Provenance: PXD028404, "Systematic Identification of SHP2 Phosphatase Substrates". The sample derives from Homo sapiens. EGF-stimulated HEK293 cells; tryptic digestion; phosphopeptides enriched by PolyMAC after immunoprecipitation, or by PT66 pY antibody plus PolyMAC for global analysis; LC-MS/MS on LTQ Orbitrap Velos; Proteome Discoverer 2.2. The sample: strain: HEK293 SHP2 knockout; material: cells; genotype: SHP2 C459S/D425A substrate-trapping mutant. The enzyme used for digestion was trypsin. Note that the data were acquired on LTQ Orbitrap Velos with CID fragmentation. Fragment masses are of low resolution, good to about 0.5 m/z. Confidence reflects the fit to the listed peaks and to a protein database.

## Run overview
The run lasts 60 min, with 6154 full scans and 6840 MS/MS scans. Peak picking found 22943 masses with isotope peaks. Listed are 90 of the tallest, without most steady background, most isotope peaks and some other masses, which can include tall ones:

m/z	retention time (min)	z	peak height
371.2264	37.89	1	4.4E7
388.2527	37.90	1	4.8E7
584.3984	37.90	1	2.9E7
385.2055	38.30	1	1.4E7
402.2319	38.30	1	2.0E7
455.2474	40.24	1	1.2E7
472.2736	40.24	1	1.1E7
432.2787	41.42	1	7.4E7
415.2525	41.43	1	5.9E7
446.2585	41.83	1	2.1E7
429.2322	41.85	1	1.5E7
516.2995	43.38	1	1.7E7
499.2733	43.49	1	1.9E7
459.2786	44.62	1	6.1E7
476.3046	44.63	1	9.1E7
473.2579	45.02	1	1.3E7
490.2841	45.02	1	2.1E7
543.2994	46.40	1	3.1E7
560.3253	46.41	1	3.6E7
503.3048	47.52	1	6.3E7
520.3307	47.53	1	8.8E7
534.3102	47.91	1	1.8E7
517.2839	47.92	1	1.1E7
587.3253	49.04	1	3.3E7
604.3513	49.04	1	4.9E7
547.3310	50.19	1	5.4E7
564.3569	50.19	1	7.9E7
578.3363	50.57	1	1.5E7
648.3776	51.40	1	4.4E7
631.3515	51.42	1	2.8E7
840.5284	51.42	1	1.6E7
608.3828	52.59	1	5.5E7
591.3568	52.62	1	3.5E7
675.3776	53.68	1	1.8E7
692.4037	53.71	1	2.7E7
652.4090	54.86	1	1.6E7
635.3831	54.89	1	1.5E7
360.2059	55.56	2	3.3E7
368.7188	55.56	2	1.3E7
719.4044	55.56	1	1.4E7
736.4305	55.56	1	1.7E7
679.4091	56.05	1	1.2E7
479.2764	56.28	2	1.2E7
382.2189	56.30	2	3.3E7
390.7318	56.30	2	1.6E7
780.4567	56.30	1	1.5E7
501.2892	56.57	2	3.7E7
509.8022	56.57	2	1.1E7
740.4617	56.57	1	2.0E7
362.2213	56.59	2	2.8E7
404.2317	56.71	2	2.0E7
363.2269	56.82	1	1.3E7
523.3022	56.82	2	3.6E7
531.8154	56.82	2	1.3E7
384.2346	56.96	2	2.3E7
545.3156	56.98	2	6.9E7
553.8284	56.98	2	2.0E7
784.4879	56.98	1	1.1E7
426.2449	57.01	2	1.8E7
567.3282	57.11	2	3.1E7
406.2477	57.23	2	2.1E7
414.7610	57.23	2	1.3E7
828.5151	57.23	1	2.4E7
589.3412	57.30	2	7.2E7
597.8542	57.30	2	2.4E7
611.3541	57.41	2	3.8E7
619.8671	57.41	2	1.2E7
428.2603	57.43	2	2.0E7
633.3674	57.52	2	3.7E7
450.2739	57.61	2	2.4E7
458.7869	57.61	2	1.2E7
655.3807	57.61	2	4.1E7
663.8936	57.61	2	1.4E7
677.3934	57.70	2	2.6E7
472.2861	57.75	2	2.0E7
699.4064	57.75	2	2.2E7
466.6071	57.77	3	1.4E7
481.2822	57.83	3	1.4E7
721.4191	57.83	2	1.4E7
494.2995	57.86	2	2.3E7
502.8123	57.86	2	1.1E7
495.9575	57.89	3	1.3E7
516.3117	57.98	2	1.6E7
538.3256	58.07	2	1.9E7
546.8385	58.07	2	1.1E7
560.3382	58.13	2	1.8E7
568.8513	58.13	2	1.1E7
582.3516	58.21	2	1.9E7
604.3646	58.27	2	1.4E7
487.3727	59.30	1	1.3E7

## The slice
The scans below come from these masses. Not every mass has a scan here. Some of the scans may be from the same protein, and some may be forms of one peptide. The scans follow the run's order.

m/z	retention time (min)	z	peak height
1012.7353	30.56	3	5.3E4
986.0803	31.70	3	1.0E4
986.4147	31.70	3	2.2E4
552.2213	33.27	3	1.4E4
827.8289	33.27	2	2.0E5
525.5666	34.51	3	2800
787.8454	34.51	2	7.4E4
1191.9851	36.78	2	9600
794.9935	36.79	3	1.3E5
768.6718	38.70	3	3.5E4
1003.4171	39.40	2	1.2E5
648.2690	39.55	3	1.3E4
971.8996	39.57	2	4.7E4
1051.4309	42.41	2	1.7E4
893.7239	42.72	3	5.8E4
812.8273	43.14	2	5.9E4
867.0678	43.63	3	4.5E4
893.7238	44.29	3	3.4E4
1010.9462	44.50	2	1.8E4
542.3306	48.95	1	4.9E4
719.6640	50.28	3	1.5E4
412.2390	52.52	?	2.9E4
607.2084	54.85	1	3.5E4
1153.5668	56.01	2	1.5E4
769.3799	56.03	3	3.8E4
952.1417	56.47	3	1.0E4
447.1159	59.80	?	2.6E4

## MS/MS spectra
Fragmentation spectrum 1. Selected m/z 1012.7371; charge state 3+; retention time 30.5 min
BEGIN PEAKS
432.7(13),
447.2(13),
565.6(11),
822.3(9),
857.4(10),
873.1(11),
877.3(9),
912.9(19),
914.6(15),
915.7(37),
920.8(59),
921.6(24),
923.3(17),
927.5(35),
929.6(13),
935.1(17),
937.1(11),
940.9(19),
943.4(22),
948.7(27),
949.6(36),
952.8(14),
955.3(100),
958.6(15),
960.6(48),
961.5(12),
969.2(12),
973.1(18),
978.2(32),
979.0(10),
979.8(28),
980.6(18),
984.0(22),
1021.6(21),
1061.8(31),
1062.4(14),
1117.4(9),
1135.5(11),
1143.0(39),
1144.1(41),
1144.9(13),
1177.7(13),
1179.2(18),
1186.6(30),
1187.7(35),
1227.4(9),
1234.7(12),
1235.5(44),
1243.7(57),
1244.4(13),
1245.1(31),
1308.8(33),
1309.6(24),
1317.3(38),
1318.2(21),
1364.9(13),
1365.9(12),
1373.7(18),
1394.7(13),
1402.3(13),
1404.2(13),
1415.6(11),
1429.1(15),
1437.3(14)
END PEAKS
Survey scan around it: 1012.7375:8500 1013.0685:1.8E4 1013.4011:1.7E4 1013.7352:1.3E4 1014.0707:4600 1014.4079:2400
Match: SSTQM[Oxidation]NSY[Phospho]SDSGYQEAGSFHNSQNVSK (confidence 25%); else SSTQM[Oxidation]NSYSDSGYQEAGS[Phospho]FHNSQNVSK (confidence 15%); else SSTQM[Oxidation]NSYSDSGYQEAGSFHNS[Phospho]QNVSK (confidence 15%); else SSTQM[Oxidation]NSYSDSGY[Phospho]QEAGSFHNSQNVSK (confidence 15%)
Localization is not certain.
Peak annotations (first sequence): {"447.2": "y4", "877.3": "y16(2+)", "920.8": "y17(2+)", "978.2": "y18(2+)", "1021.6": "y19(2+)", "1143.0": "y20(2+)", "1243.7": "y22(2+)", "1317.3": "y23(2+)", "984.0": "y26(3+)", "1062.4": "b19(2+)", "1402.3": "b25(2+)", "979.8": "b18-18(2+)", "1186.6": "y21(2+) or y11-18"}

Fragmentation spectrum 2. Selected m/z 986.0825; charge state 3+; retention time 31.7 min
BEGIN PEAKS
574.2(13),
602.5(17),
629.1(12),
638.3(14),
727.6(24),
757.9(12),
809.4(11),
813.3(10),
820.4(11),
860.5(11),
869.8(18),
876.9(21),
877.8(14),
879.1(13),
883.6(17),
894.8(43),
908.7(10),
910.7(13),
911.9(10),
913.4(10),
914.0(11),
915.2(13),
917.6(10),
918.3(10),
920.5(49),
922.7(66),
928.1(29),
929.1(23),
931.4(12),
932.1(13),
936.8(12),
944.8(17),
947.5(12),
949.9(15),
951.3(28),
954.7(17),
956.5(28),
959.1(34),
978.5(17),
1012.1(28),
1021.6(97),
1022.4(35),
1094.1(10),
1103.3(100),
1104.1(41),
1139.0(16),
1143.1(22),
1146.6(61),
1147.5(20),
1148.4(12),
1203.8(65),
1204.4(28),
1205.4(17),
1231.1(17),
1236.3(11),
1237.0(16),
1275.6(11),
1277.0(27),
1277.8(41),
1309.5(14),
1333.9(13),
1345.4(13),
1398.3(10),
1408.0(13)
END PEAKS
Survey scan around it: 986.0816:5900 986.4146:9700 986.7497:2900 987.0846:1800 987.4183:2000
Match: SSTQM[Oxidation]NSYSDSGYQEAGSFHNSQNVSK (confidence 90%)
Peak annotations: {"913.4": "y8", "1275.6": "y12", "920.5": "y17(2+)", "1021.6": "y19(2+)", "1103.3": "y20(2+)", "1146.6": "y21(2+)", "1203.8": "y22(2+)", "1277.0": "y23(2+)", "915.2": "b8", "876.9": "y16(2+) or b16(2+)", "1204.4": "y11 or b11"}

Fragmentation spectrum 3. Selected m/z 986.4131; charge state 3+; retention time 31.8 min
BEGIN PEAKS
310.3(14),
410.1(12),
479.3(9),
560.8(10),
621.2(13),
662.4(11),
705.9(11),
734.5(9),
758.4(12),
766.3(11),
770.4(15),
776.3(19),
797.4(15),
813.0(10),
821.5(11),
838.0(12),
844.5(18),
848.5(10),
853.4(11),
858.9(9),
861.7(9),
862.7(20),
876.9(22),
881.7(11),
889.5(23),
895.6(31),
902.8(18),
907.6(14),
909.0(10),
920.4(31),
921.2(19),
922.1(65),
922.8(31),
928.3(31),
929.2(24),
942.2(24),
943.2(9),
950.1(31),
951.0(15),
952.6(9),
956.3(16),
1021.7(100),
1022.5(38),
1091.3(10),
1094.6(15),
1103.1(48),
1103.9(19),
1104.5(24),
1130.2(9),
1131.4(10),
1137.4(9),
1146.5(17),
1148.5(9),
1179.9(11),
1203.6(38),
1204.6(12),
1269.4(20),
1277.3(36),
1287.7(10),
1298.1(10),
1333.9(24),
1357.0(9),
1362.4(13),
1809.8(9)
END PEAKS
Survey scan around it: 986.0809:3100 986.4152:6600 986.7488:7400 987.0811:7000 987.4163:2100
Match: SSTQM[Oxidation]NSYSDSGYQEAGSFHNSQNVSK with an M+1 precursor (confidence 60%); else SSTQM[Oxidation]N[Deamidated]SYSDSGYQEAGSFHNSQNVSK (confidence 15%); else SSTQ[Deamidated]M[Oxidation]NSYSDSGYQEAGSFHNSQNVSK (confidence 10%)
Peak annotations (first sequence): {"662.4": "y6", "776.3": "y7", "848.5": "y15(2+)", "920.4": "y17(2+)", "1021.7": "y19(2+)", "1103.1": "y20(2+)", "1146.5": "y21(2+)", "1203.6": "y22(2+)", "1277.3": "y23(2+)", "928.3": "y25(3+)", "1809.8": "b17", "1091.3": "b20(2+)", "1362.4": "b25(2+)", "876.9": "y16(2+) or b16(2+)"}

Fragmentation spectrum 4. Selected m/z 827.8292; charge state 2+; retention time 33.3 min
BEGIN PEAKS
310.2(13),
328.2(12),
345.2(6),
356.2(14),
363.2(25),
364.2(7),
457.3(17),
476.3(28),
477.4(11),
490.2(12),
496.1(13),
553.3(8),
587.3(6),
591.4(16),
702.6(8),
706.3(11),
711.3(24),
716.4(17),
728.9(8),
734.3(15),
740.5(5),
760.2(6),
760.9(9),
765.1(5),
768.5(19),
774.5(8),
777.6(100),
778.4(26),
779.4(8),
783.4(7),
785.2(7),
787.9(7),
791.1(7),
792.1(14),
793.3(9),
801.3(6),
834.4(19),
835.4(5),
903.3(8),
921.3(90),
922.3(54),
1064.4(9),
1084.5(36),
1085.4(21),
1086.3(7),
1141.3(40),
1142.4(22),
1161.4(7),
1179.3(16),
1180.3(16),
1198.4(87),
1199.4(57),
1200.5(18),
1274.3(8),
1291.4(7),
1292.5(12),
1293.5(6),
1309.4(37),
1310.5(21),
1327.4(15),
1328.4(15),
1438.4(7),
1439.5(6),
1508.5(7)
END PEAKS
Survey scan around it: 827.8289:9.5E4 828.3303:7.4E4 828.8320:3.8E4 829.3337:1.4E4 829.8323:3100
Match: TPEEGGYSY[Phospho]DISEK (confidence 99%)
Peak annotations: {"363.2": "y3", "476.3": "y4", "591.4": "y5", "834.4": "y6", "921.3": "y7", "1084.5": "y8", "1141.3": "y9", "1198.4": "y10", "1327.4": "y11", "728.9": "y12(2+)", "777.6": "y13(2+)", "328.2": "b3", "457.3": "b4", "734.3": "b7", "1064.4": "b9", "1179.3": "b10", "1292.5": "b11", "1508.5": "b13", "345.2": "y3-18", "903.3": "y7-18", "1438.4": "y12-18", "768.5": "y13-18(2+)", "310.2": "b3-18", "496.1": "b5-18", "553.3": "b6-18", "716.4": "b7-18", "1161.4": "b10-18", "1274.3": "b11-18", "706.3": "a7", "364.2": "y3+i", "477.4": "y4+i", "835.4": "y6+i", "922.3": "y7+i", "1085.4": "y8+i", "1142.4": "y9+i", "1199.4": "y10+i", "1293.5": "b11+i", "1328.4": "y11+i"}

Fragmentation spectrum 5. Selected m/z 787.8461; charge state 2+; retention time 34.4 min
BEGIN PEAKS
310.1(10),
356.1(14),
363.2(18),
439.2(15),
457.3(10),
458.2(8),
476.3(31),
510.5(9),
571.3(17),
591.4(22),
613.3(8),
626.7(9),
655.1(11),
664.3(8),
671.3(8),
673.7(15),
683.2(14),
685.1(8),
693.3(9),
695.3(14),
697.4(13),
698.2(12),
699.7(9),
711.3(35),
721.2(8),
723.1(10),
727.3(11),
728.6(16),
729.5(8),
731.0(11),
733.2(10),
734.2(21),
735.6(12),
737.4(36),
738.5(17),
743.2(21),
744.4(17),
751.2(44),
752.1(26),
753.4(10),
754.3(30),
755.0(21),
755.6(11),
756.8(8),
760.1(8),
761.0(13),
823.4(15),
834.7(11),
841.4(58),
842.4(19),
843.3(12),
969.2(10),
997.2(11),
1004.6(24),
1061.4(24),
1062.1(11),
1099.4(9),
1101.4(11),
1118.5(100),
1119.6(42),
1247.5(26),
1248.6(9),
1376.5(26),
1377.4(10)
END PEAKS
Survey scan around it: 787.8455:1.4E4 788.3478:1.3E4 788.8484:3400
Compared with scan 4, the neutral mass is about 79.97 Da lighter. Recurring here: scan 4's b4, b7, y3, y4 and y5. Shifted by that mass: that scan's b10 to 1099.4, y6 to 754.3, y7 to 841.4, y8 to 1004.6, y9 to 1061.4.
Match: TPEEGGYSYDISEK (confidence 99%)
Peak annotations: {"363.2": "y3", "476.3": "y4", "591.4": "y5", "754.3": "y6", "841.4": "y7", "1004.6": "y8", "1061.4": "y9", "1118.5": "y10", "1247.5": "y11", "1376.5": "y12", "737.4": "y13(2+)", "457.3": "b4", "571.3": "b6", "734.2": "b7", "1099.4": "b10", "823.4": "y7-18", "310.1": "b3-18", "439.2": "b4-18", "842.4": "y7+i", "1119.6": "y10+i", "1248.6": "y11+i", "1377.4": "y12+i"}

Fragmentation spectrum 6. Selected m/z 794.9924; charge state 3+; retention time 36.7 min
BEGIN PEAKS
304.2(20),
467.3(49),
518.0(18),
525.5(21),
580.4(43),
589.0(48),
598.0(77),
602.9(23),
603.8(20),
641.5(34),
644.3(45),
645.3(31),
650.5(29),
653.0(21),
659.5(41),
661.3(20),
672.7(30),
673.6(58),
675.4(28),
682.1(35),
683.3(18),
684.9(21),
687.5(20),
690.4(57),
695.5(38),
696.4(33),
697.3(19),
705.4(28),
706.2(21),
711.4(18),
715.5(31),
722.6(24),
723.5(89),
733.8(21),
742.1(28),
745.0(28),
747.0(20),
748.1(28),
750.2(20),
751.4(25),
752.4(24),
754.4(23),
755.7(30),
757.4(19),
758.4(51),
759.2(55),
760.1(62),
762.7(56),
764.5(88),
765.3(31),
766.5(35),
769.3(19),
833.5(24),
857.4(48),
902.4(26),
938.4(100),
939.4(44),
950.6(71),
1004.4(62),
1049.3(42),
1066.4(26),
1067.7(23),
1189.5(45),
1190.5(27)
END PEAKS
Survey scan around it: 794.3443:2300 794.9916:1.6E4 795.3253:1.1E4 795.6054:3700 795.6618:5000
Match: TVHDM[Oxidation]EQFGQQQY[Phospho]DIYER (confidence 98%)
Peak annotations: {"304.2": "y2", "467.3": "y3", "580.4": "y4", "695.5": "y5", "938.4": "y6", "1066.4": "y7", "598.0": "y8(2+)", "690.4": "y10(2+)", "857.4": "b7", "1004.4": "b8", "1189.5": "b10", "659.5": "b11(2+)", "723.5": "b12(2+)", "902.4": "b14(2+)", "653.0": "y9-18(2+)", "711.4": "b6-18", "650.5": "b11-18(2+)", "939.4": "y6+i", "1190.5": "b10+i"}

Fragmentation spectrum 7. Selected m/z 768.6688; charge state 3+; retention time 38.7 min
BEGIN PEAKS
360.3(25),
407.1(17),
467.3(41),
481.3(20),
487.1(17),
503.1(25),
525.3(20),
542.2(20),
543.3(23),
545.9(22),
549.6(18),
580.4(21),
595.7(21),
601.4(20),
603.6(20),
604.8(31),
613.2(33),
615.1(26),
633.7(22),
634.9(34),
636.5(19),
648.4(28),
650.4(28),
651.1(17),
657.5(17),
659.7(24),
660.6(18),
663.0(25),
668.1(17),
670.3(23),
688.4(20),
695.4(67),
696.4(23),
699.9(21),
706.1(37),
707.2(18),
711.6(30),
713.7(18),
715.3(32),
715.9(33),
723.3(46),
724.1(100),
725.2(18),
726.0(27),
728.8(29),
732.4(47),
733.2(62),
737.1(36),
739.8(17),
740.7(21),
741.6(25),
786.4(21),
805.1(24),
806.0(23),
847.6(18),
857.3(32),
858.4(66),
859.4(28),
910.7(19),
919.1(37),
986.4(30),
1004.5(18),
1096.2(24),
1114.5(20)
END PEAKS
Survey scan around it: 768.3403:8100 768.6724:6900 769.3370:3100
Match: TVHDM[Oxidation]EQFGQQQYDIYER with an M+1 precursor (confidence 70%)
Peak annotations: {"467.3": "y3", "580.4": "y4", "695.4": "y5", "858.4": "y6", "986.4": "y7", "1114.5": "y8", "724.1": "y11(2+)", "857.3": "b7", "1004.5": "b8", "723.3": "b12(2+)", "805.1": "b13(2+)", "919.1": "b15(2+)", "650.4": "y10(2+) or b11-18(2+)", "696.4": "y5+i", "859.4": "y6+i"}

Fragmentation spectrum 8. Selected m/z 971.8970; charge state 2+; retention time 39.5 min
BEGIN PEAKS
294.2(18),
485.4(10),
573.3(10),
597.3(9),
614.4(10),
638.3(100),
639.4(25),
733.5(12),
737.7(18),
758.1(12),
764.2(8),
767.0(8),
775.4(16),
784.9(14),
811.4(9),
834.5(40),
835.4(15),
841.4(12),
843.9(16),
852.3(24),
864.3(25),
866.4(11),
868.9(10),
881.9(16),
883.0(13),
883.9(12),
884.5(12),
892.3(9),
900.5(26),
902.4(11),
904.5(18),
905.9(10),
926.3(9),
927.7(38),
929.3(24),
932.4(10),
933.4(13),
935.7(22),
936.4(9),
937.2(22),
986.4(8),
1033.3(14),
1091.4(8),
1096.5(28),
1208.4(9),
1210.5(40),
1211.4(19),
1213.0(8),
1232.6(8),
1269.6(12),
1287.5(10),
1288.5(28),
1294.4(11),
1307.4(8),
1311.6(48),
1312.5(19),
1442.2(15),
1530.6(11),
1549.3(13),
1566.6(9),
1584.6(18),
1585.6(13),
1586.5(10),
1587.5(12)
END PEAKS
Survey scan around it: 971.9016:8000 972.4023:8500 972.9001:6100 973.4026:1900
Match: GSLTGSETDNEDVY[Phospho]TFK (confidence 95%)
Peak annotations: {"294.2": "y2", "638.3": "y4", "852.3": "y6", "1210.5": "y9", "1311.6": "y10", "764.2": "y12(2+)", "1584.6": "y13", "733.5": "b8", "1091.4": "b11", "1566.6": "y13-18", "485.4": "b6-18", "614.4": "b7-18", "1530.6": "b14-18", "834.5": "y14-18(2+) or y6-18", "639.4": "y4+i", "1211.4": "y9+i", "1312.5": "y10+i", "1585.6": "y13+i"}

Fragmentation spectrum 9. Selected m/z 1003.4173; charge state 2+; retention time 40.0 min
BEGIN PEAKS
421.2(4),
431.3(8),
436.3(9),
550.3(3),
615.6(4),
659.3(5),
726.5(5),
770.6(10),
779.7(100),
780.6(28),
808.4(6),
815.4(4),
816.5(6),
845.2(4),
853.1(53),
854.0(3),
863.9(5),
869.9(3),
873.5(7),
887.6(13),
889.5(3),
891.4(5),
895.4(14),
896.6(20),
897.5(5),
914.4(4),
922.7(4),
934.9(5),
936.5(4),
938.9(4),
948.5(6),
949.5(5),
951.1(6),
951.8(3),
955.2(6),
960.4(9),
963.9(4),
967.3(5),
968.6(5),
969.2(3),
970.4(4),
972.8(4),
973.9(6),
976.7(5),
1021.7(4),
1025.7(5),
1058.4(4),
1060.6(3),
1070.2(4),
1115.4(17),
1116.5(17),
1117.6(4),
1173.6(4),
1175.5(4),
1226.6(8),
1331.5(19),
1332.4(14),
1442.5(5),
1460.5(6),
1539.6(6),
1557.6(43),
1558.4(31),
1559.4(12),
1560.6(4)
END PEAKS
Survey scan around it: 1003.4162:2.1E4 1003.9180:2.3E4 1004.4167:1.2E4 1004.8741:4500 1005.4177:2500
Match: ITSFPESEGYSY[Phospho]ETSTK (confidence 40%); else ITSFPESEGY[Phospho]SYETSTK (confidence 40%); else ITSFPESEGYS[Phospho]YETSTK (confidence 5%); else ITSFPESEGYSYETS[Phospho]TK (confidence 5%)
Localization is not certain.
Peak annotations (first sequence): {"436.3": "y4", "808.4": "y6", "895.4": "y7", "1058.4": "y8", "1115.4": "y9", "1331.5": "y11", "1460.5": "y12", "1557.6": "y13", "779.7": "y13(2+)", "853.1": "y14(2+)", "896.6": "y15(2+)", "891.4": "b8", "948.5": "b9", "1442.5": "y12-18", "1539.6": "y13-18", "770.6": "y13-18(2+)", "887.6": "y15-18(2+)", "431.3": "b4-18", "873.5": "b8-18", "421.2": "a4", "949.5": "b9+i", "1332.4": "y11+i", "1558.4": "y13+i"}

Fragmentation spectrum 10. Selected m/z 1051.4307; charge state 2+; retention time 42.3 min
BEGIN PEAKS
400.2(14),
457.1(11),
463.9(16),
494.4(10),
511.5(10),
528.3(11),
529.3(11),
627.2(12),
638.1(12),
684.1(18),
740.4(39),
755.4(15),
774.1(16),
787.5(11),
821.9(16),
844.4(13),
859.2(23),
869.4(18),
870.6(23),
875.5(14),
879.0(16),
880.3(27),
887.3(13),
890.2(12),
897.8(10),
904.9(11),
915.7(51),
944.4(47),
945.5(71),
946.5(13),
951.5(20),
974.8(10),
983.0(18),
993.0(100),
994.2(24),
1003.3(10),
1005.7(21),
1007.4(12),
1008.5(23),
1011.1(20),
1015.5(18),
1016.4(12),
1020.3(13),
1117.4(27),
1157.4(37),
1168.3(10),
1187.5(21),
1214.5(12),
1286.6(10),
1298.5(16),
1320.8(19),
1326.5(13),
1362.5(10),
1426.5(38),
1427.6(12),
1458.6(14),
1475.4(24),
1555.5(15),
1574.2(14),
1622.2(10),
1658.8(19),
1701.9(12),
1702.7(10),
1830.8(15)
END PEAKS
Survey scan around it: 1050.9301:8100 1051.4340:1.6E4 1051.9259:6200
Match: AAEAGGAEEQY[Phospho]GFLTT[Phospho]PTK with an M+1 precursor (confidence 60%); else AAEAGGAEEQY[Phospho]GFLT[Phospho]TPTK with an M+1 precursor (confidence 25%); else AAEAGGAEEQY[Phospho]GFLTTPT[Phospho]K with an M+1 precursor (confidence 10%)
Localization is not certain.
Peak annotations (first sequence): {"627.2": "y5", "740.4": "y6", "887.3": "y7", "944.4": "y8", "1187.5": "y9", "787.5": "y12(2+)", "1701.9": "y14", "915.7": "y16(2+)", "1015.5": "y18(2+)", "400.2": "b5", "457.1": "b6", "528.3": "b7", "1157.4": "b11", "1214.5": "b12", "869.4": "y7-18", "1298.5": "y10-17", "1555.5": "y12-18", "774.1": "y13-98(2+)", "1658.8": "b16-98"}

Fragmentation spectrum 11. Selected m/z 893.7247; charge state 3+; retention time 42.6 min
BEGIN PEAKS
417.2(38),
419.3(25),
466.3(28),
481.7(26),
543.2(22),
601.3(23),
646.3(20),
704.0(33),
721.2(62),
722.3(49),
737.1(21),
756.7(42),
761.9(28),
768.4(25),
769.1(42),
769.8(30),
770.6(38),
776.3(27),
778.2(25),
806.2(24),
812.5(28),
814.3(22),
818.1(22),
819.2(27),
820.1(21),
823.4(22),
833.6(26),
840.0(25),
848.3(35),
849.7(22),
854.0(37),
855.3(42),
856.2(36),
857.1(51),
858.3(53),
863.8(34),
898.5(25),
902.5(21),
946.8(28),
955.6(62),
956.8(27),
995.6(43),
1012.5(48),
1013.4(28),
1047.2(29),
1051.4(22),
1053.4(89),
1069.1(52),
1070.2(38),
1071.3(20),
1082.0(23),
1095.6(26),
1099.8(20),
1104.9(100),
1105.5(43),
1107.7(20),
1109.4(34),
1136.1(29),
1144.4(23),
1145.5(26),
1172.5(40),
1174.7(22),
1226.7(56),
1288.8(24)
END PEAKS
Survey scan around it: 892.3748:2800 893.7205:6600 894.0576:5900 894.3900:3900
Match: NNY[Phospho]ALNTTATYAEPY[Phospho]RPIQYR (confidence 55%); else NNY[Phospho]ALNTTATYAEPYRPIQY[Phospho]R (confidence 25%); else NNY[Phospho]ALNTTATY[Phospho]AEPYRPIQYR (confidence 20%)
Localization is not certain.
Peak annotations (first sequence): {"466.3": "y3", "1172.5": "y8", "768.4": "y11(2+)", "819.2": "y12(2+)", "955.6": "y15(2+)", "1012.5": "y16(2+)", "1069.1": "y17(2+)", "1104.9": "y18(2+)", "543.2": "b4", "1144.4": "b10", "1051.4": "b17(2+)", "1107.7": "b18(2+)"}

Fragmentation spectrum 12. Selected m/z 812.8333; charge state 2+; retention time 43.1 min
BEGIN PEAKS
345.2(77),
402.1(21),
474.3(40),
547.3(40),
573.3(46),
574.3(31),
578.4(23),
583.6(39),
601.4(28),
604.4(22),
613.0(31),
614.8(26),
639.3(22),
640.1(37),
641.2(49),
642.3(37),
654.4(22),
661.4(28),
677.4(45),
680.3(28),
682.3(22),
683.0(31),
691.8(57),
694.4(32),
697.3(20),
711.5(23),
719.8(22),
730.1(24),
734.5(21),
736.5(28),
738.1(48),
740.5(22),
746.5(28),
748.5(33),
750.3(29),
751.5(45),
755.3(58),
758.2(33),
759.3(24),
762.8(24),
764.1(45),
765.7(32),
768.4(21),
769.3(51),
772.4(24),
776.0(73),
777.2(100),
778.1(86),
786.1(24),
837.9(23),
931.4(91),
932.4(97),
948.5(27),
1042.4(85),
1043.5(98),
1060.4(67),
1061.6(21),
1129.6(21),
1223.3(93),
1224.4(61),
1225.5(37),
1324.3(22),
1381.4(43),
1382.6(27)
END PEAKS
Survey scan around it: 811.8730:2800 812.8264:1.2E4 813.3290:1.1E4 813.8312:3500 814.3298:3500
Match: DQGTYEDY[Phospho]VEGLR (confidence 99%)
Peak annotations: {"345.2": "y3", "474.3": "y4", "573.3": "y5", "931.4": "y7", "1060.4": "y8", "1223.3": "y9", "1381.4": "y11", "691.8": "y11(2+)", "755.3": "y12(2+)", "402.1": "b4", "682.3": "y11-18(2+)", "746.5": "y12-18(2+)", "547.3": "b5-18", "1061.6": "y8+i", "1224.4": "y9+i", "1382.6": "y11+i"}

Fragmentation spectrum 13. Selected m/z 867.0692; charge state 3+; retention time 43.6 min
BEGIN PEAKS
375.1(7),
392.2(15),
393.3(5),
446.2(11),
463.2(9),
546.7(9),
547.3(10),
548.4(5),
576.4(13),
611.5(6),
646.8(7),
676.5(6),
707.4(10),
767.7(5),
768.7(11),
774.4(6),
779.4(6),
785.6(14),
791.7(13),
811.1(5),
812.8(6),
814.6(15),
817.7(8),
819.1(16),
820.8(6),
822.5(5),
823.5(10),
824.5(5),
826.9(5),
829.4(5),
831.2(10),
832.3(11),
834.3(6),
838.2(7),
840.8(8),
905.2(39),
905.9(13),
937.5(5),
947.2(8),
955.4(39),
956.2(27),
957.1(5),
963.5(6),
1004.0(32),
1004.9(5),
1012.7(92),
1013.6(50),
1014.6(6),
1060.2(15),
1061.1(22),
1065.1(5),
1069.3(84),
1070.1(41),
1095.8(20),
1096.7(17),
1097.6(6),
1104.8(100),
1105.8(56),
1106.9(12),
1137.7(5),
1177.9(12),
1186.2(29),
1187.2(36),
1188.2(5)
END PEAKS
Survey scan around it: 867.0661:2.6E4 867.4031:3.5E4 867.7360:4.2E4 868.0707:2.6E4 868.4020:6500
Match: NNYALNTTATY[Phospho]AEPYRPIQYR (confidence 90%); else NNYALNTT[Phospho]ATYAEPYRPIQYR (confidence 5%)
Localization is not certain.
Peak annotations (first sequence): {"676.5": "y5", "832.3": "y6", "611.5": "y9(2+)", "646.8": "y10(2+)", "768.7": "y11(2+)", "819.1": "y12(2+)", "905.2": "y14(2+)", "955.4": "y15(2+)", "1012.7": "y16(2+)", "1069.3": "y17(2+)", "1104.8": "y18(2+)", "1186.2": "y19(2+)", "392.2": "b3", "463.2": "b4", "576.4": "b5", "963.5": "b9", "814.6": "y6-18", "1060.2": "y17-18(2+)", "1095.8": "y18-18(2+)", "375.1": "b3-17", "446.2": "b4-17", "774.4": "b7-17", "546.7": "y12(3+) or y8(2+)", "393.3": "b3+i"}

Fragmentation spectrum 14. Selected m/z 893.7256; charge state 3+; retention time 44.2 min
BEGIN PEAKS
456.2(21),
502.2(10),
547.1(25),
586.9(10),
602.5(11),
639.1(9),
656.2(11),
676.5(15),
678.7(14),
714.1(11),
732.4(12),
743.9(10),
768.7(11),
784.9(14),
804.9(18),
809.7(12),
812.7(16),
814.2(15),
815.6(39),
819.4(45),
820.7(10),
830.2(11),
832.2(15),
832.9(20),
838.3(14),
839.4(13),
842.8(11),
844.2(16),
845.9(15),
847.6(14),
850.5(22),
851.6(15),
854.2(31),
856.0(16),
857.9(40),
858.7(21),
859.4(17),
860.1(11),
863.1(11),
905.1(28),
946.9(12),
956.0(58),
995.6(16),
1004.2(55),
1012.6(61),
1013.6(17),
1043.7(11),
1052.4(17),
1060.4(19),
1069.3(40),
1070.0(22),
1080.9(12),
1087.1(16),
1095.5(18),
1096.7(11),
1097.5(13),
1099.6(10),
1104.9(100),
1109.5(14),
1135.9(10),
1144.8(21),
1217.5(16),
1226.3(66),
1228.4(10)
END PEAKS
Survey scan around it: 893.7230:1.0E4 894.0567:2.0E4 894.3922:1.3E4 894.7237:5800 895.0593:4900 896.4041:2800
Relative to scan 13, the neutral mass is about 79.97 Da heavier. Recurring here: scan 13's y5, y11(2+), y12(2+), y14(2+), y16(2+), y17(2+) and y18(2+). Shifted by that mass, divided by the ion's charge: scan 13's b5 to 656.2, y19(2+) to 1226.3.
Match: NNY[Phospho]ALNTTATY[Phospho]AEPYRPIQYR (confidence 70%); else NNY[Phospho]ALNTTATYAEPY[Phospho]RPIQYR (confidence 25%)
Localization is not certain.
Peak annotations (first sequence): {"676.5": "y5", "995.6": "y7", "768.7": "y11(2+)", "819.4": "y12(2+)", "905.1": "y14(2+)", "1012.6": "y16(2+)", "1069.3": "y17(2+)", "1104.9": "y18(2+)", "1226.3": "y19(2+)", "656.2": "b5", "842.8": "b14(2+)", "854.2": "y13(2+) or b7-17"}

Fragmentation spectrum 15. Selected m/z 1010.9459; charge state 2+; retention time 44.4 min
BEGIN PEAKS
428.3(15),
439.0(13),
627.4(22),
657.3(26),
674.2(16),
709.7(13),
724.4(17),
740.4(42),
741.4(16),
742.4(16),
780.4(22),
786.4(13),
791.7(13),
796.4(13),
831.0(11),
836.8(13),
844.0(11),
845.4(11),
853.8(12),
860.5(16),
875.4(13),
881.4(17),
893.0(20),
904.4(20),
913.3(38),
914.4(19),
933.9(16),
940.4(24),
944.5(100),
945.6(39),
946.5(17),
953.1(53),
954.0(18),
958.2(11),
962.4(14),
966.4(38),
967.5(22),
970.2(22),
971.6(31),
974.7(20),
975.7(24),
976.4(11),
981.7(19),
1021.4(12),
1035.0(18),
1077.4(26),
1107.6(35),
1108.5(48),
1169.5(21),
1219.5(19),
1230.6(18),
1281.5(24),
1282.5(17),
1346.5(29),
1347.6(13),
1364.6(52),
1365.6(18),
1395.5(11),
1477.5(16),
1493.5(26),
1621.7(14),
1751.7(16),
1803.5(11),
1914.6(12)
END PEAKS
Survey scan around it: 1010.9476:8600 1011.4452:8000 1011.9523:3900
Match: AAEAGGAEEQYGFLTT[Phospho]PTK (confidence 80%); else AAEAGGAEEQYGFLT[Phospho]TPTK (confidence 10%); else AAEAGGAEEQYGFLTTPT[Phospho]K (confidence 5%)
Localization is not certain.
Peak annotations (first sequence): {"627.4": "y5", "740.4": "y6", "944.5": "y8", "1107.6": "y9", "1364.6": "y11", "1493.5": "y12", "1621.7": "y14", "875.4": "y16(2+)", "940.4": "y17(2+)", "975.7": "y18(2+)", "657.3": "b8", "786.4": "b9", "914.4": "b10", "1077.4": "b11", "1281.5": "b13", "428.3": "y4-98", "831.0": "y15-18(2+)", "966.4": "y18-18(2+)", "962.4": "p-98(2+)", "741.4": "y6+i", "945.6": "y8+i", "1282.5": "b13+i", "1365.6": "y11+i"}

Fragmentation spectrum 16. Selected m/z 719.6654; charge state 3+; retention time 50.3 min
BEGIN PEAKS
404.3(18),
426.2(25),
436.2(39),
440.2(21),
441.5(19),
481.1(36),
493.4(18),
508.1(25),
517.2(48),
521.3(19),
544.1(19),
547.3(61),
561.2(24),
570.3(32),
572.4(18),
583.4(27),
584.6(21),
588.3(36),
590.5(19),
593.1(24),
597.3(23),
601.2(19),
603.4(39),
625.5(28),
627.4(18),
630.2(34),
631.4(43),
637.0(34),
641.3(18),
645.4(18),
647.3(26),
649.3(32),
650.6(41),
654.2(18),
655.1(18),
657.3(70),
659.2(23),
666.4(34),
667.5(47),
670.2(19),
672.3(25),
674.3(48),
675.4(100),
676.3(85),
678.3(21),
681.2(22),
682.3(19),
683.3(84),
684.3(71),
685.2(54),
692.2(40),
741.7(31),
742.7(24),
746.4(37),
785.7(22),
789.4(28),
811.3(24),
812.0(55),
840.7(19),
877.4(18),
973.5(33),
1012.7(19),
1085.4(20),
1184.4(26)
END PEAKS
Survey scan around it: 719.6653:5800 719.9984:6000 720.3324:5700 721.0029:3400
Match: TVTY[Phospho]EDPQAVGGLASALDNR (confidence 85%); else TVT[Phospho]YEDPQAVGGLASALDNR (confidence 5%); else T[Phospho]VTYEDPQAVGGLASALDNR (confidence 5%)
Localization is not certain.
Peak annotations (first sequence): {"404.3": "y3", "517.2": "y4", "588.3": "y5", "675.4": "y6", "746.4": "y7", "973.5": "y10", "572.4": "y12(2+)", "674.3": "b5", "789.4": "b6", "1085.4": "b9", "1184.4": "b10", "785.7": "b15(2+)", "877.4": "b17(2+)", "627.4": "y13-18(2+)", "812.0": "b16-18(2+)"}

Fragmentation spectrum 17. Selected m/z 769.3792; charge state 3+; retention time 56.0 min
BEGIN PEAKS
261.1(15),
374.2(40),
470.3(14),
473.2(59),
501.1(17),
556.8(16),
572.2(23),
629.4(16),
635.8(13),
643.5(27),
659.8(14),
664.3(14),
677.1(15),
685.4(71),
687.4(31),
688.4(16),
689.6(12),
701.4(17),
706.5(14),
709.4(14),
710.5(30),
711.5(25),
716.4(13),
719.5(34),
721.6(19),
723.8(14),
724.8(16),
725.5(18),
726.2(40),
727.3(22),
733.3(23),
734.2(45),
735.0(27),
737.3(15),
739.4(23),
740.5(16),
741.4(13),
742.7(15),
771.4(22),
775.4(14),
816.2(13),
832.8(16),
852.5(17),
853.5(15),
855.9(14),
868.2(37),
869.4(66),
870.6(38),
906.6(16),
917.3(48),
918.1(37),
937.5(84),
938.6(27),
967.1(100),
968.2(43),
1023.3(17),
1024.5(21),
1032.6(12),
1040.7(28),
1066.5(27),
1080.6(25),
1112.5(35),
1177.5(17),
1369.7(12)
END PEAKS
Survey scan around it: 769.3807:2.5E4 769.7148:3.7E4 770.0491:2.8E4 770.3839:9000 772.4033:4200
Match: LINSSQLLY[Phospho]QEYSDVVLNK (confidence 99%)
Peak annotations: {"261.1": "y2", "374.2": "y3", "473.2": "y4", "687.4": "y6", "937.5": "y8", "1066.5": "y9", "719.5": "y11(2+)", "832.8": "y13(2+)", "1040.7": "y17(2+)", "643.5": "b6", "869.4": "b8", "1112.5": "b9", "556.8": "b9(2+)", "1369.7": "b11", "685.4": "b11(2+)", "868.2": "b14(2+)", "917.3": "b15(2+)", "967.1": "b16(2+)", "1080.6": "b18(2+)", "739.4": "b7-17", "852.5": "b8-17", "688.4": "y6+i", "870.6": "b8+i", "938.6": "y8+i"}

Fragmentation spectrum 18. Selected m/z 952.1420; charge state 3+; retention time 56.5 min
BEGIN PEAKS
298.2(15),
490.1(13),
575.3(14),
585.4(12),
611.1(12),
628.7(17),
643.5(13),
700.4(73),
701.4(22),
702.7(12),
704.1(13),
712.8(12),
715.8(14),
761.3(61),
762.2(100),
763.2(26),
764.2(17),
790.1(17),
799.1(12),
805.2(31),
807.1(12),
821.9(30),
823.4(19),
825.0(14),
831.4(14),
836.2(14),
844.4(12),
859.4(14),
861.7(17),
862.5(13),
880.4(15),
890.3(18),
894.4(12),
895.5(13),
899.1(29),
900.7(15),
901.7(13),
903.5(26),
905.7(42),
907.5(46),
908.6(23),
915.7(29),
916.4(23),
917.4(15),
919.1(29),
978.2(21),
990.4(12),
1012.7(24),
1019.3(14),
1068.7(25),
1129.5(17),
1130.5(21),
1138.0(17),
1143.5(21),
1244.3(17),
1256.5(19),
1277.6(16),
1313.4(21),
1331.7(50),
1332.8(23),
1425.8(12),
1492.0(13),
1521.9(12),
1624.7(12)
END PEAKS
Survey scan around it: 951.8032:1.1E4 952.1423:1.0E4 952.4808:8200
Match: LPSPPGPQELLDSPPALY[Phospho]AEPLDSLR with an M+2 precursor (confidence 90%)
Peak annotations: {"700.4": "y6", "1143.5": "y9", "1256.5": "y10", "1521.9": "y13", "761.3": "y13(2+)", "805.2": "y14(2+)", "919.1": "y16(2+)", "298.2": "b3", "903.5": "b9", "1129.5": "b11", "1331.7": "b13", "799.1": "b16(2+)", "1012.7": "b19(2+)", "585.4": "y5-18", "790.1": "b16-18(2+)", "701.4": "y6+i", "1332.8": "b13+i"}

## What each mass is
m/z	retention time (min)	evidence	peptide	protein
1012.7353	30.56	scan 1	SSTQM[Oxidation]NSY[Phospho]SDSGYQEAGSFHNSQNVSK (only a guess)	PKP4, if the peptide is right
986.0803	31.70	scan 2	SSTQM[Oxidation]NSYSDSGYQEAGSFHNSQNVSK	PKP4
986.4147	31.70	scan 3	SSTQM[Oxidation]NSYSDSGYQEAGSFHNSQNVSK with an M+1 precursor (modification uncertain)	PKP4
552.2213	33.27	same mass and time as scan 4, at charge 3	TPEEGGYSY[Phospho]DISEK	MAP1B
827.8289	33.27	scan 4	TPEEGGYSY[Phospho]DISEK	MAP1B
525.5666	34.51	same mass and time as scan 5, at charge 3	TPEEGGYSYDISEK	MAP1B
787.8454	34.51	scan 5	TPEEGGYSYDISEK	MAP1B
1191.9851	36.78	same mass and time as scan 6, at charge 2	TVHDM[Oxidation]EQFGQQQY[Phospho]DIYER	PKP4
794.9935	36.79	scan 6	TVHDM[Oxidation]EQFGQQQY[Phospho]DIYER	PKP4
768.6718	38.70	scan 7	TVHDM[Oxidation]EQFGQQQYDIYER with an M+1 precursor (uncertain)	PKP4, if the peptide is right
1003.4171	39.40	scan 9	ITSFPESEGYSY[Phospho]ETSTK (site uncertain)	MAP1B
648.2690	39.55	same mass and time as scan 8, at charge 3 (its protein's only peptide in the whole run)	GSLTGSETDNEDVY[Phospho]TFK	GAB2 (rests on one peptide)
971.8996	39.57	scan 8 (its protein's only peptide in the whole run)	GSLTGSETDNEDVY[Phospho]TFK	GAB2 (rests on one peptide)
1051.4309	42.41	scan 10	AAEAGGAEEQY[Phospho]GFLTT[Phospho]PTK with an M+1 precursor (site uncertain)	MAP1B
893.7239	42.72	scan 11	NNY[Phospho]ALNTTATYAEPY[Phospho]RPIQYR (site uncertain)	PKP4
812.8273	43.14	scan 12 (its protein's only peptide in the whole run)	DQGTYEDY[Phospho]VEGLR	MYL6 (rests on one peptide)
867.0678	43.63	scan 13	NNYALNTTATY[Phospho]AEPYRPIQYR (site uncertain)	PKP4
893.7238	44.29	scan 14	NNY[Phospho]ALNTTATY[Phospho]AEPYRPIQYR (site uncertain)	PKP4
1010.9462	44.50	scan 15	AAEAGGAEEQYGFLTT[Phospho]PTK (site uncertain)	MAP1B
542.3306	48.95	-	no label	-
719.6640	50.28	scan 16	TVTY[Phospho]EDPQAVGGLASALDNR (site uncertain)	TOM1L2
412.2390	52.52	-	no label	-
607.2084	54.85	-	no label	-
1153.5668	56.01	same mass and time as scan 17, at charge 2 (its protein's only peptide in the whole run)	LINSSQLLY[Phospho]QEYSDVVLNK	ARHGEF5 (rests on one peptide)
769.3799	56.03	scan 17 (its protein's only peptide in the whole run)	LINSSQLLY[Phospho]QEYSDVVLNK	ARHGEF5 (rests on one peptide)
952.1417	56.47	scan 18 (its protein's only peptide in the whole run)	LPSPPGPQELLDSPPALY[Phospho]AEPLDSLR with an M+2 precursor	DOK1 (rests on one peptide)
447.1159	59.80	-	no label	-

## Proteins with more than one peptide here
- Scans 2, 3, 6, 11, 13 and 14: 3 peptides of Plakophilin-4 (PKP4, Q99569). These scans cover residues 145-171, 357-374 and 468-488 of its 1192 residues. Scans 1 and 7 may belong here too.
- Scans 4, 5, 9, 10 and 15: 3 peptides of Microtubule-associated protein 1B (MAP1B, P46821). These scans cover residues 1052-1070, 1949-1962 and 2014-2030 of its 2468 residues.